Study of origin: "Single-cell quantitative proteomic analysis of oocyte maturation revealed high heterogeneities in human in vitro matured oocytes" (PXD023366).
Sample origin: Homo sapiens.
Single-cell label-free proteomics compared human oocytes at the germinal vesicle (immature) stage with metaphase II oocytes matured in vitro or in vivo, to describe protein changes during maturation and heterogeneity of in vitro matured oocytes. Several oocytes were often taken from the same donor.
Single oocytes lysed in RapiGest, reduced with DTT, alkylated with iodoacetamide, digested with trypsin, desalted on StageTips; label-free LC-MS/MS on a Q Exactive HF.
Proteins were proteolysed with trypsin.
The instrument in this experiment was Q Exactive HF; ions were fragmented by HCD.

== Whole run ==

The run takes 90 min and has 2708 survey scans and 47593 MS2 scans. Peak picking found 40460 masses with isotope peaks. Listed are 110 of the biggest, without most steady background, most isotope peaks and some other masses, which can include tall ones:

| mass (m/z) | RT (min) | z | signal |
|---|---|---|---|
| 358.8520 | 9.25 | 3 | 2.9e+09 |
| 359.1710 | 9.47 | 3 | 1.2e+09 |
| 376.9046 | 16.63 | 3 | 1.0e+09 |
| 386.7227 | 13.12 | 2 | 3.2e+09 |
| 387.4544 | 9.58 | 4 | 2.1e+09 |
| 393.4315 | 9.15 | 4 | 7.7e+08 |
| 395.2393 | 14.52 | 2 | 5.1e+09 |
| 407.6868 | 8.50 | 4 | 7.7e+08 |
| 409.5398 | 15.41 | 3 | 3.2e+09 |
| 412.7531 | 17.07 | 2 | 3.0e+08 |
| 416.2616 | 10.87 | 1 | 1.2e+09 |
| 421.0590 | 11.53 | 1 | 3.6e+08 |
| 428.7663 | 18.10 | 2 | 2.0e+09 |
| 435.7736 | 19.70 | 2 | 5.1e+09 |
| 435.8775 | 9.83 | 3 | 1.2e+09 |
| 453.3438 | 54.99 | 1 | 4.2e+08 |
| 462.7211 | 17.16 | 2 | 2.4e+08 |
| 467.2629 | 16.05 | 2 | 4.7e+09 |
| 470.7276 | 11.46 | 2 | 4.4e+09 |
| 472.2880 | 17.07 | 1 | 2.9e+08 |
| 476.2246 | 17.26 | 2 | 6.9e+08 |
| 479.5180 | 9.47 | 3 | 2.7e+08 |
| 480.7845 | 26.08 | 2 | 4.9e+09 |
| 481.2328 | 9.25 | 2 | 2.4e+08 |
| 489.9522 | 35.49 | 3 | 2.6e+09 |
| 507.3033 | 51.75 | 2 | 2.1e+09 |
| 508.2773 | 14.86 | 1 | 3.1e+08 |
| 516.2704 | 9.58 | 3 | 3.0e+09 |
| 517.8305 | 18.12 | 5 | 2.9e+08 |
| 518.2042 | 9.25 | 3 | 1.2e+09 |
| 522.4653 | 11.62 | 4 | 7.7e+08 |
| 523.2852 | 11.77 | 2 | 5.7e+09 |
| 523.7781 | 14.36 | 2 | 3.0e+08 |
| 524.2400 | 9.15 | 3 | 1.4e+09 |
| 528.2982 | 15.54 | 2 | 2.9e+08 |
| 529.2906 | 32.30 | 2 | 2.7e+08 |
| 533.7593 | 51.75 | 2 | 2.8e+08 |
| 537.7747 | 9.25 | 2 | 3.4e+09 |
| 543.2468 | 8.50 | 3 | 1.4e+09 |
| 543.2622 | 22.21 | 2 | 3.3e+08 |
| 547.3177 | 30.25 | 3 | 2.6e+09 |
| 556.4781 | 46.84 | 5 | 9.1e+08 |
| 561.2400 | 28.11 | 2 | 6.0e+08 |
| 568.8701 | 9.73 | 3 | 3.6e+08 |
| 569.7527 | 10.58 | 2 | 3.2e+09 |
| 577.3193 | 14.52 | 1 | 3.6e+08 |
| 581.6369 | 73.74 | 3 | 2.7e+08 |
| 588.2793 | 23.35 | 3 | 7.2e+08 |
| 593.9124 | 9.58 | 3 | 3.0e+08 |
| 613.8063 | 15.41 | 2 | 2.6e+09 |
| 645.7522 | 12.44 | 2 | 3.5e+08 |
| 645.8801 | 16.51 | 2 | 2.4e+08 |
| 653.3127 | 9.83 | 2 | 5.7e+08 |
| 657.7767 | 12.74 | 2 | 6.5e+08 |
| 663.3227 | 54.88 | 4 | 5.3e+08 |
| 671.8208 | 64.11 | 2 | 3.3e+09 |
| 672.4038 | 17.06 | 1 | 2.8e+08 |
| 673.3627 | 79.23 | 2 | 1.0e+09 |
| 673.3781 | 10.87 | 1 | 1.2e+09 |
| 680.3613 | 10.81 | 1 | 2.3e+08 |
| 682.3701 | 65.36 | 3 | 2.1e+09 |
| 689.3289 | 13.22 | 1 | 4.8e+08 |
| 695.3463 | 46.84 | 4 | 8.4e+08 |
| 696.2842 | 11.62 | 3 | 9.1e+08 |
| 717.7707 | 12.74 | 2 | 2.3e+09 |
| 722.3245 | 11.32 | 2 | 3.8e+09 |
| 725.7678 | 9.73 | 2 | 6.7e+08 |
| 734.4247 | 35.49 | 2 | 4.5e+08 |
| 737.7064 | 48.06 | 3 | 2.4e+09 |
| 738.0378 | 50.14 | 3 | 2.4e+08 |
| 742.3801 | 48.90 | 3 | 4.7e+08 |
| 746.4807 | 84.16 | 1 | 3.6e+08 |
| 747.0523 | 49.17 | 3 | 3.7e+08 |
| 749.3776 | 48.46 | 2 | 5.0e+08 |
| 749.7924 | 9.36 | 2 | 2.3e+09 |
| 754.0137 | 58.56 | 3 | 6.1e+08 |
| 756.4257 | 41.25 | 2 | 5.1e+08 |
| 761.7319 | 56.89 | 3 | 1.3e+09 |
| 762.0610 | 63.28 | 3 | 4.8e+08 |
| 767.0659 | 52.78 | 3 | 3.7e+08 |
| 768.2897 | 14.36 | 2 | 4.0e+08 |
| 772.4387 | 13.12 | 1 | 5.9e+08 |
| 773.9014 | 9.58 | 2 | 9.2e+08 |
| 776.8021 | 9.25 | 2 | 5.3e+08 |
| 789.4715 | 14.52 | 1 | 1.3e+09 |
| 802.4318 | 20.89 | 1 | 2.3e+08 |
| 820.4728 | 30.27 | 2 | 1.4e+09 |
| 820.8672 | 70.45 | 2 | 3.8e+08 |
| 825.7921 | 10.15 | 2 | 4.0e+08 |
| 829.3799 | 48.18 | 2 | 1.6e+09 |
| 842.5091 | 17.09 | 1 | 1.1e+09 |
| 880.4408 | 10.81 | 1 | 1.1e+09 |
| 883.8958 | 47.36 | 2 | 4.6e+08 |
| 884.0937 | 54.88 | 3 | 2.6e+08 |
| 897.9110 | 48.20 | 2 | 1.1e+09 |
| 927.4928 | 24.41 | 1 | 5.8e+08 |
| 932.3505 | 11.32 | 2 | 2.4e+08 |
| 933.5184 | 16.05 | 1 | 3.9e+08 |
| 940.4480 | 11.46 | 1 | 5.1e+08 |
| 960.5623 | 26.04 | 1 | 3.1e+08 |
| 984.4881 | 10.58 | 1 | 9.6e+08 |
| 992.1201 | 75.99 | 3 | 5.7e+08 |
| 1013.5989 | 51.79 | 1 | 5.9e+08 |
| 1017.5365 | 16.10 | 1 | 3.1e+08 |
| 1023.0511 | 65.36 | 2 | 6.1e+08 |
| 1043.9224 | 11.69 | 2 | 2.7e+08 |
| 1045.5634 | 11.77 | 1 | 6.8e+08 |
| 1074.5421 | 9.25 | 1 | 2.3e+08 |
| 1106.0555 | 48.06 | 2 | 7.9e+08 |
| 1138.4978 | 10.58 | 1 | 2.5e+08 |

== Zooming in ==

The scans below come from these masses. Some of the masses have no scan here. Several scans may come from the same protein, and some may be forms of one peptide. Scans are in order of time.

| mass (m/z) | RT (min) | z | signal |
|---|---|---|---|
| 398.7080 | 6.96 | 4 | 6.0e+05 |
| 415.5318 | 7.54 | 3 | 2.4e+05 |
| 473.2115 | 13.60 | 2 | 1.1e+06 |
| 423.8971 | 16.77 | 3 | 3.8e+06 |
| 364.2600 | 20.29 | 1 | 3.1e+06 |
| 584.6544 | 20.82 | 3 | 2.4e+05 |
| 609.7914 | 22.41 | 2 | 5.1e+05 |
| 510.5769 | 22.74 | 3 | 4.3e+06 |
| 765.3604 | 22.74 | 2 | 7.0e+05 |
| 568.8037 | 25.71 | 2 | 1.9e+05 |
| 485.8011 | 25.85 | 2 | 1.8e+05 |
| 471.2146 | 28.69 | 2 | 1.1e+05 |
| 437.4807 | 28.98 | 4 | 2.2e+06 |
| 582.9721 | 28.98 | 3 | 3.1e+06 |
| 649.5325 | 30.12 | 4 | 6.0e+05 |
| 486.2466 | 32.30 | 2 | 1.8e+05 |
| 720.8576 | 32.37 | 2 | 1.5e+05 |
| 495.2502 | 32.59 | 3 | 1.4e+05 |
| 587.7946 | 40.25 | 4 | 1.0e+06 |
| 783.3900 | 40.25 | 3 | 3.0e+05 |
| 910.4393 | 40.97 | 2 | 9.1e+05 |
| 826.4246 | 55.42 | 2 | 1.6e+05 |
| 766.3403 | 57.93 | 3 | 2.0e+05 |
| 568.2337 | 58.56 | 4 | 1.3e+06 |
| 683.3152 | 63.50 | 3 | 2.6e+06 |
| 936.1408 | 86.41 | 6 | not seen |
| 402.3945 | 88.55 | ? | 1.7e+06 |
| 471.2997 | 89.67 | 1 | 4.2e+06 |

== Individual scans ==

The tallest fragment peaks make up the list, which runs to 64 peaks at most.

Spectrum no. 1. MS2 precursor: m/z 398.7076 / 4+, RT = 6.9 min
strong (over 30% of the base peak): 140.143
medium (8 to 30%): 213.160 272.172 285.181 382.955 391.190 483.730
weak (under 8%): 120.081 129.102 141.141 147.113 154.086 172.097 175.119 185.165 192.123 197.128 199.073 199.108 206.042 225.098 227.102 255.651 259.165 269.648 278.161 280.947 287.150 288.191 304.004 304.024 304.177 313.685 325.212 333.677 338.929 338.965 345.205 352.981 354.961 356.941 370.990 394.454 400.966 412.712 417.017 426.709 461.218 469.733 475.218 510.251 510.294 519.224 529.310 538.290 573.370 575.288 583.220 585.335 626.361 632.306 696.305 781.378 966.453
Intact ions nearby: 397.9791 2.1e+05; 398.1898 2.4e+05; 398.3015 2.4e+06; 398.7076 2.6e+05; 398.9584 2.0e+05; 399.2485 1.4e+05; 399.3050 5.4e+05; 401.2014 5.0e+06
Assignments: 175.119 -> y1, 272.172 -> y2, 529.310 -> y4, 626.361 -> y5, 313.685 -> y5 2+, 304.177 -> b2, 538.290 -> b4, 269.648 -> b4 2+, 333.677 -> b5 2+, 781.378 -> b6, 391.190 -> b6 2+, 426.709 -> b7 2+, 966.453 -> b8, 483.730 -> b8 2+, 192.123 -> y3-NH3 2+, 287.150 -> b2-NH3, 475.218 -> b8-NH3 2+, 510.294 -> a4, 394.454 -> parent-NH3 4+, 120.081 -> imm F
Peptide: FRPHQDANPEKPR
Confidence in the match: 99%
Protein: Cell surface hyaluronidase CEMIP2 (CEMIP2, Q9UHN6)

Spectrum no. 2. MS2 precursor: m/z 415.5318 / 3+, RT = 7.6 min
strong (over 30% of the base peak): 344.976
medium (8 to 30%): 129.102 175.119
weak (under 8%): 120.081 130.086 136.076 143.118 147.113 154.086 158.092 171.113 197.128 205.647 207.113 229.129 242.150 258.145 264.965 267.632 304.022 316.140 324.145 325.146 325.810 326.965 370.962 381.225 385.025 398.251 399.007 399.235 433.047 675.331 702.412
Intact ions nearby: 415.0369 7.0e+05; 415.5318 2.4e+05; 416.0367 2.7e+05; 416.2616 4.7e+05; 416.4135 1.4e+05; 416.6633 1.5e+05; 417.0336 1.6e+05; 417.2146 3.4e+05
Assignments: 147.113 -> y1, 324.145 -> b2, 325.146 -> b5 2+, 129.102 -> y1-H2O, 130.086 -> y1-NH3, 258.145 -> y2-NH3, 316.140 -> b5-H2O 2+, 120.081 -> imm F
Peptide: HWTHSFSSQK
Confidence in the match: 65%
Competing matches: anything else (confidence 35%)
Protein: Ganglioside-induced differentiation-associated protein 1 (GDAP1, Q8TB36), if the peptide is right

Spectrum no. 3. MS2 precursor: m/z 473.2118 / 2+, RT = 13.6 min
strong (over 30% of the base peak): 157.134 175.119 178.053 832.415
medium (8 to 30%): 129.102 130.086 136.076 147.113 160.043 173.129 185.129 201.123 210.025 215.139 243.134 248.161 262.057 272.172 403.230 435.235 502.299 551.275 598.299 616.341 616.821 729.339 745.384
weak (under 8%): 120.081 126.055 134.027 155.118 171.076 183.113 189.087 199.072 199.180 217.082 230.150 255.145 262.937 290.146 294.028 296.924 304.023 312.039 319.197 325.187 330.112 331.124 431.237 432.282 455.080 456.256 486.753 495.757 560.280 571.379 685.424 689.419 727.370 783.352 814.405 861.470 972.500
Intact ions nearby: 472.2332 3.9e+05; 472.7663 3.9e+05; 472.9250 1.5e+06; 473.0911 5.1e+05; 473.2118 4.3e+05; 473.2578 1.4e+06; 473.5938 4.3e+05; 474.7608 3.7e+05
Assignments: 175.119 -> y1, 272.172 -> y2, 435.235 -> y3, 598.299 -> y4, 729.339 -> y5, 217.082 -> b2, 255.145 -> y2-NH3, 199.072 -> b2-H2O, 330.112 -> b3-H2O, 189.087 -> a2, 136.076 -> imm Y
Peptide: ESMYYPR
Confidence in the match: 99%
Protein: Ganglioside-induced differentiation-associated protein 1 (GDAP1, Q8TB36)
Likely interfering peptide: AIIEEGDKEIATK (3+), giving 147.113 -> y1, 185.129 -> b2, 248.161 -> y2, 319.197 -> y3, 432.282 -> y4, 689.419 -> y6, 861.470 -> y8

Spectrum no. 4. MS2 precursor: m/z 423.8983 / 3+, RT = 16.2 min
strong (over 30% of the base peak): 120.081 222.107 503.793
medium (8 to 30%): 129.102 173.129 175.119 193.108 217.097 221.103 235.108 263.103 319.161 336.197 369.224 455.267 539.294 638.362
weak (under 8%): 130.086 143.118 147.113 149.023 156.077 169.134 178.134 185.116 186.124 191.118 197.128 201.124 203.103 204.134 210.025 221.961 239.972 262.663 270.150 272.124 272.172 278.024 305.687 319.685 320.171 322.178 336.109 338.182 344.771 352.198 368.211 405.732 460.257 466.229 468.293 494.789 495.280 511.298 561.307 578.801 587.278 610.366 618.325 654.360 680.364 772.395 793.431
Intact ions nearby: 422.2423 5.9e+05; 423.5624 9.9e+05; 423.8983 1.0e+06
Assignments: 175.119 -> y1, 272.172 -> y2, 369.224 -> y3, 185.116 -> y3 2+, 468.293 -> y4, 654.360 -> y6, 405.732 -> y7 2+, 455.267 -> y8 2+, 503.793 -> y9 2+, 336.197 -> y9 3+, 561.307 -> y10 2+, 263.103 -> b2, 352.198 -> y3-NH3, 793.431 -> y7-NH3, 494.789 -> y9-H2O 2+, 495.280 -> y9-NH3 2+, 235.108 -> a2, 169.134 -> int(PV-CO), 197.128 -> int(PV), 539.294 -> int(PVRGE), 638.362 -> int(PVRGEV), 120.081 -> imm F
Peptide: FDPVRGEVPPR selected as M+1
Confidence in the match: 90%
Protein: Hemopexin (HPX, P02790)

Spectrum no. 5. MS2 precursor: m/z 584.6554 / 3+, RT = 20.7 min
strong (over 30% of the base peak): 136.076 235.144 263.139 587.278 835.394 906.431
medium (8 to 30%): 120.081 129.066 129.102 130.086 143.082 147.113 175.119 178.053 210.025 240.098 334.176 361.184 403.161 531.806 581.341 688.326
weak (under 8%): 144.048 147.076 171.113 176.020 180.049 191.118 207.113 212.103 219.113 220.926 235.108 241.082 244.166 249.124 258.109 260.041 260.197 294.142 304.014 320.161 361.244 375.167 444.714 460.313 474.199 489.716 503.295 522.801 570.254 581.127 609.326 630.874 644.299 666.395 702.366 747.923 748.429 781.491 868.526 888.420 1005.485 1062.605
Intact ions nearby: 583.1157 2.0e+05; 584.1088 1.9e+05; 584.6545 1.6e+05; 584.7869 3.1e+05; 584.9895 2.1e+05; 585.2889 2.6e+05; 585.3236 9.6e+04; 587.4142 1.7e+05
Assignments: 147.113 -> y1, 260.197 -> y2, 361.244 -> y3, 460.313 -> y4, 781.491 -> y7, 868.526 -> y8, 503.295 -> y9 2+, 1062.605 -> y10, 531.806 -> y10 2+, 581.341 -> y11 2+, 630.874 -> y12 2+, 666.395 -> y13 2+, 747.923 -> y14 2+, 258.109 -> b2, 129.102 -> y1-H2O, 130.086 -> y1-NH3, 522.801 -> y10-H2O 2+, 240.098 -> b2-H2O, 241.082 -> b2-NH3, 403.161 -> b3-H2O, 474.199 -> b4-H2O, 334.176 -> int(YAV), 136.076 -> imm Y, 748.429 -> y14 2+ isotope
Peptide: EQYAVVGHSAHIVTLK
Confidence in the match: 99%
Protein: Attractin (ATRN, O75882)

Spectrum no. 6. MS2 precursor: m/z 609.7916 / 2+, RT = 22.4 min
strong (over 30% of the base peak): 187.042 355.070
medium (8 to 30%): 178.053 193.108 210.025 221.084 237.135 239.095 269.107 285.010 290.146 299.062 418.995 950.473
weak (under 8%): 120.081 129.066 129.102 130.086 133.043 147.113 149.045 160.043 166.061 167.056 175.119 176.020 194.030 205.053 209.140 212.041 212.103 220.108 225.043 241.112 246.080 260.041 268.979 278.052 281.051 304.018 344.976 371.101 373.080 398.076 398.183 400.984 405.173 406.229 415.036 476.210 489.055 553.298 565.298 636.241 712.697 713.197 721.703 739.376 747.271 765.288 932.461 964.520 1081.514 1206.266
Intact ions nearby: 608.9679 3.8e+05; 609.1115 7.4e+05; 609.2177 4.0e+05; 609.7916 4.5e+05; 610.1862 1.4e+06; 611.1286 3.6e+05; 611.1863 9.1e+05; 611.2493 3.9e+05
Assignments: 147.113 -> y1, 406.229 -> y4, 553.298 -> y5, 739.376 -> y6, 950.473 -> y8, 1081.514 -> y9, 269.107 -> b2, 129.102 -> y1-H2O, 130.086 -> y1-NH3, 932.461 -> y8-H2O, 241.112 -> a2, 120.081 -> imm F
Peptide: HMPNWFGTTK
Confidence in the match: 90%
Protein: Cochlin (COCH, O43405)

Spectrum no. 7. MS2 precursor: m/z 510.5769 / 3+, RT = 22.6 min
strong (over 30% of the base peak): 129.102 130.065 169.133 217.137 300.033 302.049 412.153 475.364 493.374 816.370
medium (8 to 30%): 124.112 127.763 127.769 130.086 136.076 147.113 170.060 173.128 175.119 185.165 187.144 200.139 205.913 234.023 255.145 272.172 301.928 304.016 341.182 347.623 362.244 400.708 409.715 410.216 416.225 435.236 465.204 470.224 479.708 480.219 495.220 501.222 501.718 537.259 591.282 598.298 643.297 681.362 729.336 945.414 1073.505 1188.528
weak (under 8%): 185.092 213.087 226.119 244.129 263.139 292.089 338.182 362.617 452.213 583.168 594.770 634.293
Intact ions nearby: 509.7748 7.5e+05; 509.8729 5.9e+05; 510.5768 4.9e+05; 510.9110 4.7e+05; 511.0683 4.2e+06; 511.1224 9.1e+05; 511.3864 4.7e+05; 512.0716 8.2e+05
Relative to scan 3, this peptide measures about 584.30 Da heavier. The peaks in common include that scan's y1, y2, y3, y4 and y5.
Assignments: 175.119 -> y1, 272.172 -> y2, 435.236 -> y3, 598.298 -> y4, 729.336 -> y5, 816.370 -> y6, 945.414 -> y7, 1073.505 -> y8, 537.259 -> y8 2+, 1188.528 -> y9, 594.770 -> y9 2+, 643.297 -> y10 2+, 255.145 -> y2-NH3, 634.293 -> y10-H2O 2+, 217.137 -> a2, 341.182 -> int(PDK), 470.224 -> int(PDKE), 136.076 -> imm Y
Peptide: LMPDKESMYYPR
Confidence in the match: 99%
Protein: Ganglioside-induced differentiation-associated protein 1 (GDAP1, Q8TB36)

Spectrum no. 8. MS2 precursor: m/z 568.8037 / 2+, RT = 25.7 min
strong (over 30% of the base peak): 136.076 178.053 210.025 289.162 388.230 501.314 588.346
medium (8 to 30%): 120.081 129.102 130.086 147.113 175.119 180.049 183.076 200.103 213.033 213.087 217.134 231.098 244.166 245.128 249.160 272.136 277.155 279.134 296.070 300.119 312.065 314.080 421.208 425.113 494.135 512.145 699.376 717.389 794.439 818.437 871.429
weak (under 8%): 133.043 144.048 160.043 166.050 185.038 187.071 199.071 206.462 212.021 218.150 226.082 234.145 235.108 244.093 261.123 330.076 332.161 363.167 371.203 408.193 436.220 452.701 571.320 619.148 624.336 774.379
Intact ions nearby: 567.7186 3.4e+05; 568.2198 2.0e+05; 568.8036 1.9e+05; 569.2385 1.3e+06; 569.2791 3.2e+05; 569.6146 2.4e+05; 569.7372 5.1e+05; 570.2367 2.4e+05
Assignments: 147.113 -> y1, 234.145 -> y2, 624.336 -> y5, 794.439 -> y7, 244.093 -> b2, 129.102 -> y1-H2O, 130.086 -> y1-NH3, 226.082 -> b2-H2O, 136.076 -> imm Y
Peptide: ENVGIYNLSK
Confidence in the match: 90%
Protein: BOS complex subunit NOMO1 (NOMO1, Q15155) (or a close relative)

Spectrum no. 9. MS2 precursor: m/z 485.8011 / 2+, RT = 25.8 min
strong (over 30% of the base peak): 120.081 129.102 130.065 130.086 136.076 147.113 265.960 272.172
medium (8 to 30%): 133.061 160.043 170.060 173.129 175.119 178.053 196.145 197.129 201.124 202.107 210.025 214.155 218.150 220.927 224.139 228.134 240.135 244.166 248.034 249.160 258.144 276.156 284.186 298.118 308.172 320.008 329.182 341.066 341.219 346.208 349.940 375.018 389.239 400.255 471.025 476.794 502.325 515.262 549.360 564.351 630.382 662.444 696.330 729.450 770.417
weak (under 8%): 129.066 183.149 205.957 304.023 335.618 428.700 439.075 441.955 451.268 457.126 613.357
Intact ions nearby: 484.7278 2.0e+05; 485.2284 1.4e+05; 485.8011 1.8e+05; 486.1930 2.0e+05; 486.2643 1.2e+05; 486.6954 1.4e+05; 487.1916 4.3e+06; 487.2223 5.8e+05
Assignments: 147.113 -> y1, 276.156 -> y2, 389.239 -> y3, 502.325 -> y4, 630.382 -> y5, 729.450 -> y6, 341.219 -> b3, 129.102 -> y1-H2O, 130.086 -> y1-NH3, 258.144 -> y2-H2O, 613.357 -> y5-NH3, 224.139 -> b2-H2O, 451.268 -> b4-H2O, 564.351 -> b5-H2O, 214.155 -> a2, 476.794 -> parent-H2O 2+
Peptide: QIVQLIEK
Confidence in the match: 99%
Protein: Mast/stem cell growth factor receptor Kit (KIT, P10721)

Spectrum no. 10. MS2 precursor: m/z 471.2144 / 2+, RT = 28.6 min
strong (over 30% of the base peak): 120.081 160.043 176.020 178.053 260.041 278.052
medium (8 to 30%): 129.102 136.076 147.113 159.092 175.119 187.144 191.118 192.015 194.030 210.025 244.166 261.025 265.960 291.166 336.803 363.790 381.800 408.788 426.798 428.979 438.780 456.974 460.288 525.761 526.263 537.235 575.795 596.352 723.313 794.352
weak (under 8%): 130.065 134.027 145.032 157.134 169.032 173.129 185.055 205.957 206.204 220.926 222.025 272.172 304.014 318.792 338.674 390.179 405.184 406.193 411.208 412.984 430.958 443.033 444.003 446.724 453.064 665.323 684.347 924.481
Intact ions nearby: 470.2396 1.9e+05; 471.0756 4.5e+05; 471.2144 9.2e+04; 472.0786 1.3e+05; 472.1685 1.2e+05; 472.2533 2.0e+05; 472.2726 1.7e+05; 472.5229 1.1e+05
Assignments: 147.113 -> y1, 291.166 -> y3, 406.193 -> y4, 537.235 -> y5, 723.313 -> y6, 794.352 -> y7, 129.102 -> y1-H2O, 191.118 -> a2, 120.081 -> imm F, 159.092 -> imm W
Peptide: FAWMDGSK
Confidence in the match: 99%
Protein: Macrophage mannose receptor 1 (MRC1, P22897)

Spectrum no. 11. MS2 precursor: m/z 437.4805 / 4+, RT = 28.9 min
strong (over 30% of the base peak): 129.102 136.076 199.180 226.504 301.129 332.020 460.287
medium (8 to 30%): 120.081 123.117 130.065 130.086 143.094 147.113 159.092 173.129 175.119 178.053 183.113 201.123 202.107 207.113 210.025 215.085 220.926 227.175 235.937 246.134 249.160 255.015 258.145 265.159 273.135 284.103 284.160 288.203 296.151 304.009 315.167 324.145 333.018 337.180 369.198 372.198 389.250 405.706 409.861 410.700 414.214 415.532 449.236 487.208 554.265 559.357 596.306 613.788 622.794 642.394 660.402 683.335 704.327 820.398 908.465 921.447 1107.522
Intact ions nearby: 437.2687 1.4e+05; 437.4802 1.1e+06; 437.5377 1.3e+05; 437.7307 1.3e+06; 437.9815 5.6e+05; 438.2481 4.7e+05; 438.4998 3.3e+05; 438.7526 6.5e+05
Assignments: 147.113 -> y1, 449.236 -> y4, 596.306 -> y5, 683.335 -> y6, 820.398 -> y7, 410.700 -> y7 2+, 921.447 -> y8, 1107.522 -> y9, 554.265 -> y9 2+, 622.794 -> y10 2+, 415.532 -> y10 3+, 704.327 -> y11 2+, 227.175 -> b2, 129.102 -> y1-H2O, 130.086 -> y1-NH3, 258.145 -> y2-NH3, 613.788 -> y10-H2O 2+, 199.180 -> a2, 414.214 -> int(LYH), 487.208 -> int(YHW), 120.081 -> imm F, 136.076 -> imm Y, 159.092 -> imm W
Peptide: LILYHWTHSFSSQK
Confidence in the match: 99%
Protein: Ganglioside-induced differentiation-associated protein 1 (GDAP1, Q8TB36)

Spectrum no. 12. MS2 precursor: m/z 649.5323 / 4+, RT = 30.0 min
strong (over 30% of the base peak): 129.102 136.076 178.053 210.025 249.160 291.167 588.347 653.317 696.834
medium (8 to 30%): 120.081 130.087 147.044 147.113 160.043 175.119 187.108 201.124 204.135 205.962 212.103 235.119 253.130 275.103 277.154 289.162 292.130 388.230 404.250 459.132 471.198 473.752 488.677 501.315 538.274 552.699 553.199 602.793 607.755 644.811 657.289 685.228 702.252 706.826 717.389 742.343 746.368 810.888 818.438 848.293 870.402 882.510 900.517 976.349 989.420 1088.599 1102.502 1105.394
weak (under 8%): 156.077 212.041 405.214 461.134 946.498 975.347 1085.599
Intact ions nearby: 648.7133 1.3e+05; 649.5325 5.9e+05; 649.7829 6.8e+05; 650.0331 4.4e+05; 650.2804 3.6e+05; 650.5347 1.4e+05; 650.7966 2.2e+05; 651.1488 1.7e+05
Assignments: 147.113 -> y1, 204.135 -> y2, 291.167 -> y3, 404.250 -> y4, 818.438 -> y7, 946.498 -> y8, 473.752 -> y8 2+, 538.274 -> y9 2+, 602.793 -> y10 2+, 653.317 -> y11 2+, 696.834 -> y12 2+, 746.368 -> y13 2+, 810.888 -> y14 2+, 277.154 -> b2, 405.214 -> b3, 975.347 -> b7, 129.102 -> y1-H2O, 130.087 -> y1-NH3, 187.108 -> y2-NH3, 644.811 -> y11-NH3 2+, 249.160 -> a2, 201.124 -> int(IS), 292.130 -> int(YQ), 136.076 -> imm Y
Peptide: LYQPEYQEVSTEEQREEISGK with an iron(III) ion in place of three protons (+52.911 Da) (unlocalised)
Confidence in the match: 90%
Protein: Hypoxia up-regulated protein 1 (HYOU1, Q9Y4L1)

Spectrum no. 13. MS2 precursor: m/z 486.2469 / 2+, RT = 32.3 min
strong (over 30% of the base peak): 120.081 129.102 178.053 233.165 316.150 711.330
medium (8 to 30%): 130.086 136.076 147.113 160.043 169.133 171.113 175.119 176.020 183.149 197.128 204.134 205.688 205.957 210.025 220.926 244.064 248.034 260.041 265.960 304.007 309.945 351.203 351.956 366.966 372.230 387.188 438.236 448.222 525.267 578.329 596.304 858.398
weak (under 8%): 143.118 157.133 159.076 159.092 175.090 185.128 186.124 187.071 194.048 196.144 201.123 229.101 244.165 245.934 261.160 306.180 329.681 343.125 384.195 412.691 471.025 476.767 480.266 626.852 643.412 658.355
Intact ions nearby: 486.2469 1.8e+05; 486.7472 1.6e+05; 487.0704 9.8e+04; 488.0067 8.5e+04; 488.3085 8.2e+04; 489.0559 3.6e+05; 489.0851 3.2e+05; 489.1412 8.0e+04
Assignments: 147.113 -> y1, 204.134 -> y2, 351.203 -> y3, 438.236 -> y4, 525.267 -> y5, 596.304 -> y6, 711.330 -> y7, 858.398 -> y8, 261.160 -> b2, 129.102 -> y1-H2O, 130.086 -> y1-NH3, 186.124 -> y2-H2O, 233.165 -> a2, 120.081 -> imm F
Peptide: LFDASSFGK
Confidence in the match: 99%
Protein: ADP/ATP translocase 4 (SLC25A31, Q9H0C2)

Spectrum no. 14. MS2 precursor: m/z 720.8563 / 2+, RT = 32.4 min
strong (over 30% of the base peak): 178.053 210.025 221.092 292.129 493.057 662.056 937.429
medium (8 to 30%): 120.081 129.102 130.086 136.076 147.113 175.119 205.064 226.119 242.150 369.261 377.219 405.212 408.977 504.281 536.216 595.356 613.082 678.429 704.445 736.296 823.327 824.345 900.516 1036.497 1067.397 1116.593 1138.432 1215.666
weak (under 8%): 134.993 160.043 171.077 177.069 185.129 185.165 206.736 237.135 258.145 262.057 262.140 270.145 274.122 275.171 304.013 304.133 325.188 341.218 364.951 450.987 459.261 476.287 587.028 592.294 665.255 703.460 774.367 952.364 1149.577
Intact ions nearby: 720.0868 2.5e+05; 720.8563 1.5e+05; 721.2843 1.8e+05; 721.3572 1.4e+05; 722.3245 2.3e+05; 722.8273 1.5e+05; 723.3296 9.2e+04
Assignments: 147.113 -> y1, 275.171 -> y2, 592.294 -> y5, 824.345 -> y7, 937.429 -> y8, 1036.497 -> y9, 1149.577 -> y10, 221.092 -> b2, 292.129 -> b3, 405.212 -> b4, 504.281 -> b5, 129.102 -> y1-H2O, 130.086 -> y1-NH3, 258.145 -> y2-NH3, 274.122 -> b3-H2O, 377.219 -> a4, 476.287 -> a5, 242.150 -> int(GAL), 341.218 -> int(GALV), 136.076 -> imm Y
Peptide: YGALVICETSEQK
Confidence in the match: 99%
Protein: Elongation factor Ts, mitochondrial (TSFM, P43897)

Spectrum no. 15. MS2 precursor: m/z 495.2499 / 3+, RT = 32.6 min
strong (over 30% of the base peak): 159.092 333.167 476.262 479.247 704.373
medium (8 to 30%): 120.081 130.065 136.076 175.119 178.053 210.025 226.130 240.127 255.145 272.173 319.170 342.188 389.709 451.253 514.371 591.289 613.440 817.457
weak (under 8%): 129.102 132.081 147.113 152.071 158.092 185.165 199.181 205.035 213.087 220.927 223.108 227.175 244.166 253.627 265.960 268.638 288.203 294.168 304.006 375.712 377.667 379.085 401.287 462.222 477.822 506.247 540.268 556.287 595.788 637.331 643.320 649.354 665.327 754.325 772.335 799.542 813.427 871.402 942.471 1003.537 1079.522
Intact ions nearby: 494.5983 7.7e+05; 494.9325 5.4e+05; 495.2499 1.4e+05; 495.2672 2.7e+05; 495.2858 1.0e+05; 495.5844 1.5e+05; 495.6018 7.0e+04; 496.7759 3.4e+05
Assignments: 175.119 -> y1, 556.287 -> y4, 643.320 -> y5, 813.427 -> y7, 942.471 -> y8, 1079.522 -> y9, 540.268 -> y9 2+, 158.092 -> y1-NH3, 595.788 -> y10-NH3 2+, 120.081 -> imm F, 136.076 -> imm Y
Peptide: IYQHEGISSFFR
Confidence in the match: 90%
Protein: ADP/ATP translocase 4 (SLC25A31, Q9H0C2)
Likely interfering peptide: RGQHWLLDGFPR (3+), giving 272.173 -> y2, 342.188 -> b3, 476.262 -> y4, 479.247 -> b4, 591.289 -> y5, 665.327 -> b5, 704.373 -> y6, 817.457 -> y7, 1003.537 -> y8

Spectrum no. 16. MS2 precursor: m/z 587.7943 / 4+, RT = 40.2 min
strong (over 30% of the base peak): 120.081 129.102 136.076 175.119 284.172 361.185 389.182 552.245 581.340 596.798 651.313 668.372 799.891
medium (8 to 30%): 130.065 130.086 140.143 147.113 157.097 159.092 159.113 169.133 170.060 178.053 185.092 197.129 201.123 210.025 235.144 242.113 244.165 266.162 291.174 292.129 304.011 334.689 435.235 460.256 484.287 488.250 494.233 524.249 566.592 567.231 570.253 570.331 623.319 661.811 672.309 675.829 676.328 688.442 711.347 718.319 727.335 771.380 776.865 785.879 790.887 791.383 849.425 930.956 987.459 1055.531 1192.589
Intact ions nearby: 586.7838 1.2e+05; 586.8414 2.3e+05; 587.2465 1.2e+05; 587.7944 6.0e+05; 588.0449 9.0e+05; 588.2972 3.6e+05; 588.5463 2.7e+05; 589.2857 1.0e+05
Assignments: 147.113 -> y1, 284.172 -> y2, 484.287 -> y4, 581.340 -> y5, 291.174 -> y5 2+, 668.372 -> y6, 334.689 -> y6 2+, 1055.531 -> y10, 1192.589 -> y11, 596.798 -> y11 2+, 771.380 -> y14 2+, 799.891 -> y15 2+, 849.425 -> y16 2+, 930.956 -> y17 2+, 197.129 -> b2, 488.250 -> b5, 651.313 -> b6, 675.829 -> b13 2+, 711.347 -> b14 2+, 776.865 -> b15 2+, 129.102 -> y1-H2O, 130.086 -> y1-NH3, 266.162 -> y2-H2O, 790.887 -> y15-H2O 2+, 791.383 -> y15-NH3 2+, 169.133 -> a2, 460.256 -> a5, 623.319 -> a6, 157.097 -> int(VG), 185.092 -> int(PS), 201.123 -> int(SL), 242.113 -> int(PSG), 292.129 -> int(SGF), 389.182 -> int(PSGF), 435.235 -> int(PSLH), 552.245 -> int(PSGFY), 120.081 -> imm F, 136.076 -> imm Y, 676.328 -> b13 2+ isotope
Peptide: VPSGFYVGSYVHGAMQSPSLHK
Confidence in the match: 99%
Protein: Elongation factor Ts, mitochondrial (TSFM, P43897)

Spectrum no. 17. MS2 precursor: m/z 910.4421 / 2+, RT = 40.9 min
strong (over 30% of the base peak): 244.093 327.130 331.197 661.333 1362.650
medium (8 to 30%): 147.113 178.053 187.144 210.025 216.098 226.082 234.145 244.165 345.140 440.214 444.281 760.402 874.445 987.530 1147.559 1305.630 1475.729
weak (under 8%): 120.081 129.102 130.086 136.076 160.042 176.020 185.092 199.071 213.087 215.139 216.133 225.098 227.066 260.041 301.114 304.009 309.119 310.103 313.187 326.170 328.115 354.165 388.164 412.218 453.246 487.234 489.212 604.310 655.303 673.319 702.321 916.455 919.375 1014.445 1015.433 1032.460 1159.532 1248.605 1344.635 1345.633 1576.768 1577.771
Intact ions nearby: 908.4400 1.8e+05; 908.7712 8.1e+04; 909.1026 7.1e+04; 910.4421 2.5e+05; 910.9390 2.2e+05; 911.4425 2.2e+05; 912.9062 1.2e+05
Assignments: 147.113 -> y1, 234.145 -> y2, 331.197 -> y3, 444.281 -> y4, 604.310 -> y5, 661.333 -> y6, 760.402 -> y7, 874.445 -> y8, 987.530 -> y9, 1147.559 -> y10, 1248.605 -> y11, 1305.630 -> y12, 1362.650 -> y13, 1475.729 -> y14, 1576.768 -> y15, 244.093 -> b2, 345.140 -> b3, 673.319 -> b7, 1159.532 -> b11, 129.102 -> y1-H2O, 130.086 -> y1-NH3, 216.133 -> y2-H2O, 313.187 -> y3-H2O, 1344.635 -> y13-H2O, 1345.633 -> y13-NH3, 226.082 -> b2-H2O, 227.066 -> b2-NH3, 327.130 -> b3-H2O, 328.115 -> b3-NH3, 440.214 -> b4-H2O, 655.303 -> b7-H2O, 216.098 -> a2, 185.092 -> int(PS), 187.144 -> int(TL-CO), 215.139 -> int(TL), 388.164 -> int(C(cam)LN), 487.234 -> int(C(cam)LNV), 489.212 -> int(TC(cam)LN), 1577.771 -> y15 isotope
Peptide: NETLGGTC(cam)LNVGC(cam)IPSK
Confidence in the match: 99%
Protein: Dihydrolipoyl dehydrogenase, mitochondrial (DLD, P09622)

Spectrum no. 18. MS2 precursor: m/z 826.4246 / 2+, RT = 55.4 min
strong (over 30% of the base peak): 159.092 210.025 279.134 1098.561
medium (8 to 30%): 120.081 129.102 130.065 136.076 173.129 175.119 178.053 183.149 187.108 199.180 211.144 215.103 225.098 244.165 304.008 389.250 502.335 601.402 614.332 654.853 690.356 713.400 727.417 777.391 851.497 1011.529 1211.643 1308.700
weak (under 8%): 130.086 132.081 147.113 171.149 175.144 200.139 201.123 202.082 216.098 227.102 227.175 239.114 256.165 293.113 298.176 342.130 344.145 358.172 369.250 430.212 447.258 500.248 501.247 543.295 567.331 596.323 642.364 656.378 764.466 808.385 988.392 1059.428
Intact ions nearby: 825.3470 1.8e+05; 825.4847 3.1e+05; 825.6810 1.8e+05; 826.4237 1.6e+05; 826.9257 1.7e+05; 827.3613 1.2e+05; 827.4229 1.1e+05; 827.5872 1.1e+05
Assignments: 175.119 -> y1, 389.250 -> y3, 502.335 -> y4, 601.402 -> y5, 764.466 -> y6, 851.497 -> y7, 1011.529 -> y8, 1098.561 -> y9, 1211.643 -> y10, 1308.700 -> y11, 654.853 -> y11 2+, 215.103 -> b2, 344.145 -> b3, 187.108 -> a2, 298.176 -> int(PLS), 342.130 -> int(DEP), 136.076 -> imm Y
Peptide: VDEPLSC(cam)SYVLTIR
Confidence in the match: 99%
Protein: Protein OS-9 (OS9, Q13438)

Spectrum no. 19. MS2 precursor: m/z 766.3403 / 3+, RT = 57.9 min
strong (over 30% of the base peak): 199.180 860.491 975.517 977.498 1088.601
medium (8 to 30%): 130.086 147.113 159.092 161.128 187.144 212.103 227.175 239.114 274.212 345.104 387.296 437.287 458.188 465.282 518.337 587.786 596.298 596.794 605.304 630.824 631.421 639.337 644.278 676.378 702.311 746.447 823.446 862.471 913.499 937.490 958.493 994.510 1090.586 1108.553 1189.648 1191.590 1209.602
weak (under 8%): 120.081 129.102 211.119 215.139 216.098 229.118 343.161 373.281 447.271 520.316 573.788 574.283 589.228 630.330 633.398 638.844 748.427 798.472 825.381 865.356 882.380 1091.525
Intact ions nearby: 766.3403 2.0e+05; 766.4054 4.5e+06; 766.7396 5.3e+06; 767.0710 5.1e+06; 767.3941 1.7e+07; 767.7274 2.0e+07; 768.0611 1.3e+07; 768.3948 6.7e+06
Assignments: 147.113 -> y1, 977.498 -> y9, 216.098 -> b2, 702.311 -> b7, 129.102 -> y1-H2O, 130.086 -> y1-NH3, 630.330 -> y6-NH3
Peptide: NTTDNGVNC(cam)LC(cam)AIC(cam)GDRATGK
Confidence in the match: 20%
Competing matches: KTSC(cam)RSC(cam)ALDQNC(cam)QWEPR selected as M+1 (confidence 15%); anything else (confidence 65%)
The evidence is split between these peptides.

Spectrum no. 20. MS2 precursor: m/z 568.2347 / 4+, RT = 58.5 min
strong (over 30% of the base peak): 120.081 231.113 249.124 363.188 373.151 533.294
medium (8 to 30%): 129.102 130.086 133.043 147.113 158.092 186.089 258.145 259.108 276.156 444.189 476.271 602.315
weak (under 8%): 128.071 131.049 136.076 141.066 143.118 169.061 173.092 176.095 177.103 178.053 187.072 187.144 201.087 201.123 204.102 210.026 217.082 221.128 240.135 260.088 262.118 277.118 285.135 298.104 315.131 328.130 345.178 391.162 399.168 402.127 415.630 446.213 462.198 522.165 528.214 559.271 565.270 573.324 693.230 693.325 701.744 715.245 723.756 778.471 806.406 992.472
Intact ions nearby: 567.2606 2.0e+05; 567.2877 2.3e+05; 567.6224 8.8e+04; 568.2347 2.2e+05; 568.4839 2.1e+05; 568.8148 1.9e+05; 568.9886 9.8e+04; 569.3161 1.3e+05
Assignments: none made
Peptide: no reliable match

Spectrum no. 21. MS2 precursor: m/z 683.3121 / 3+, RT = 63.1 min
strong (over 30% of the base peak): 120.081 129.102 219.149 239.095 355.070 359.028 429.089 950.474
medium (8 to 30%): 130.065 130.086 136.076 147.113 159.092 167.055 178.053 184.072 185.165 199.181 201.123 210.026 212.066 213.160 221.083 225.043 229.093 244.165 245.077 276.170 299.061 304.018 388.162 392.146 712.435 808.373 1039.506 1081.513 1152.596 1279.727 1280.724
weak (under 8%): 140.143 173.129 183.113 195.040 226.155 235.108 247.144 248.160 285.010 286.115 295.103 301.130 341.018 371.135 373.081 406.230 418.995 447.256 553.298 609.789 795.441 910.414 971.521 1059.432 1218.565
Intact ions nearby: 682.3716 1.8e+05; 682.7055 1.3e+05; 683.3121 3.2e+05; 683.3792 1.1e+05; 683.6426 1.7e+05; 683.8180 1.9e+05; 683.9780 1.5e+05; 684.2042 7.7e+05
Against scan 6, this peptide measures about 829.35 Da heavier. Shared peaks include that scan's y1, y4, y5, y8 and y9.
Assignments: 147.113 -> y1, 248.160 -> y2, 406.230 -> y4, 553.298 -> y5, 950.474 -> y8, 1081.513 -> y9, 1218.565 -> y10, 609.789 -> y10 2+, 808.373 -> y13 2+, 910.414 -> y15 2+, 229.093 -> b2, 286.115 -> b3, 129.102 -> y1-H2O, 130.086 -> y1-NH3, 212.066 -> b2-NH3, 388.162 -> int(SYH), 120.081 -> imm F, 136.076 -> imm Y, 159.092 -> imm W
Peptide: NNGFFSYHMPNWFGTTK
Confidence in the match: 99%
Protein: Cochlin (COCH, O43405)

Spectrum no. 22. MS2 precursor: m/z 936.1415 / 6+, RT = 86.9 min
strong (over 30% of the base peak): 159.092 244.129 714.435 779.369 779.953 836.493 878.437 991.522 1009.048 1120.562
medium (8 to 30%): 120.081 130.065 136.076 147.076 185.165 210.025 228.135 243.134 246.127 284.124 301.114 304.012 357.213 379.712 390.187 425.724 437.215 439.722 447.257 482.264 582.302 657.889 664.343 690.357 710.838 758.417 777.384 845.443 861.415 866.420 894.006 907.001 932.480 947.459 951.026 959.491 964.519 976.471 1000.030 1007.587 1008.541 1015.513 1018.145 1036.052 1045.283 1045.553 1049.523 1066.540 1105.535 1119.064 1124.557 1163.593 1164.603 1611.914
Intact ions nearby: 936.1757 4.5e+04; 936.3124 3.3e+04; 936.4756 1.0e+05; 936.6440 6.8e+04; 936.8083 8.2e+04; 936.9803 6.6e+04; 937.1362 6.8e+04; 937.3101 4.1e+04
Assignments: none made
Peptide: unidentified

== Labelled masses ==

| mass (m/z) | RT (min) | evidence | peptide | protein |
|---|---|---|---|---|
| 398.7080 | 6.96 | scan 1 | FRPHQDANPEKPR | CEMIP2 |
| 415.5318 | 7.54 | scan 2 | HWTHSFSSQK (uncertain) | GDAP1, if the peptide is right |
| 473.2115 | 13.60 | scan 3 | ESMYYPR | GDAP1 |
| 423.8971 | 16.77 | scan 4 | FDPVRGEVPPR selected as M+1 | HPX |
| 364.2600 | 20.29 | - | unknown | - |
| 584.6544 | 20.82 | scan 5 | EQYAVVGHSAHIVTLK | ATRN |
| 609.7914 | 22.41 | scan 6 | HMPNWFGTTK | COCH |
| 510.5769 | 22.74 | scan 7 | LMPDKESMYYPR | GDAP1 |
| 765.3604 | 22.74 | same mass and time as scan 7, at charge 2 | LMPDKESMYYPR | GDAP1 |
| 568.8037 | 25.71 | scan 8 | ENVGIYNLSK | NOMO1 (or a close relative) |
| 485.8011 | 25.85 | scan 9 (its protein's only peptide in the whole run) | QIVQLIEK | KIT (rests on one peptide) |
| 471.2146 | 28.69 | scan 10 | FAWMDGSK | MRC1 |
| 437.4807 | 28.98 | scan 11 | LILYHWTHSFSSQK | GDAP1 |
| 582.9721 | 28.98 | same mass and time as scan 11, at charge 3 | LILYHWTHSFSSQK | GDAP1 |
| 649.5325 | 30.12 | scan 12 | LYQPEYQEVSTEEQREEISGK, carrying an iron(III) ion in place of three protons (+52.911 Da) at an undetermined site | HYOU1 |
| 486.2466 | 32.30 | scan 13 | LFDASSFGK | SLC25A31 |
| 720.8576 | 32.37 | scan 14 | YGALVICETSEQK | TSFM |
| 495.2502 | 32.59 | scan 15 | IYQHEGISSFFR | SLC25A31 |
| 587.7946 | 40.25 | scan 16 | VPSGFYVGSYVHGAMQSPSLHK | TSFM |
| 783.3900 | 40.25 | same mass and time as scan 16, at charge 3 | VPSGFYVGSYVHGAMQSPSLHK | TSFM |
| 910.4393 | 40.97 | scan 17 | NETLGGTC(cam)LNVGC(cam)IPSK | DLD |
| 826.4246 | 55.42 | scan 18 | VDEPLSC(cam)SYVLTIR | OS9 |
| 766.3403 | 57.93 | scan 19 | NTTDNGVNC(cam)LC(cam)AIC(cam)GDRATGK (only a guess) | - |
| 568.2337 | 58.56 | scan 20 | unknown | - |
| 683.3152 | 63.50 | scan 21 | NNGFFSYHMPNWFGTTK | COCH |
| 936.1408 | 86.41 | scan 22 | unknown | - |
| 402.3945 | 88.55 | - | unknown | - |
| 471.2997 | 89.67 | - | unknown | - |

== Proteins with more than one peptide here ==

- Scans 3, 7 and 11: 3 peptides of Ganglioside-induced differentiation-associated protein 1 (GDAP1, Q8TB36). These scans cover residues 26-39 and 109-120 of its 358 residues. Scan 2 may belong here too.
- Scans 6 and 21: 2 peptides of Cochlin (COCH, O43405). These scans cover residues 325-341 of its 550 residues.
- Scans 13 and 15: 2 peptides of ADP/ATP translocase 4 (SLC25A31, Q9H0C2). These scans cover residues 14-22 and 271-282 of its 315 residues.
- Scans 14 and 16: 2 peptides of Elongation factor Ts, mitochondrial (TSFM, P43897). These scans cover residues 207-228 and 234-246 of its 325 residues.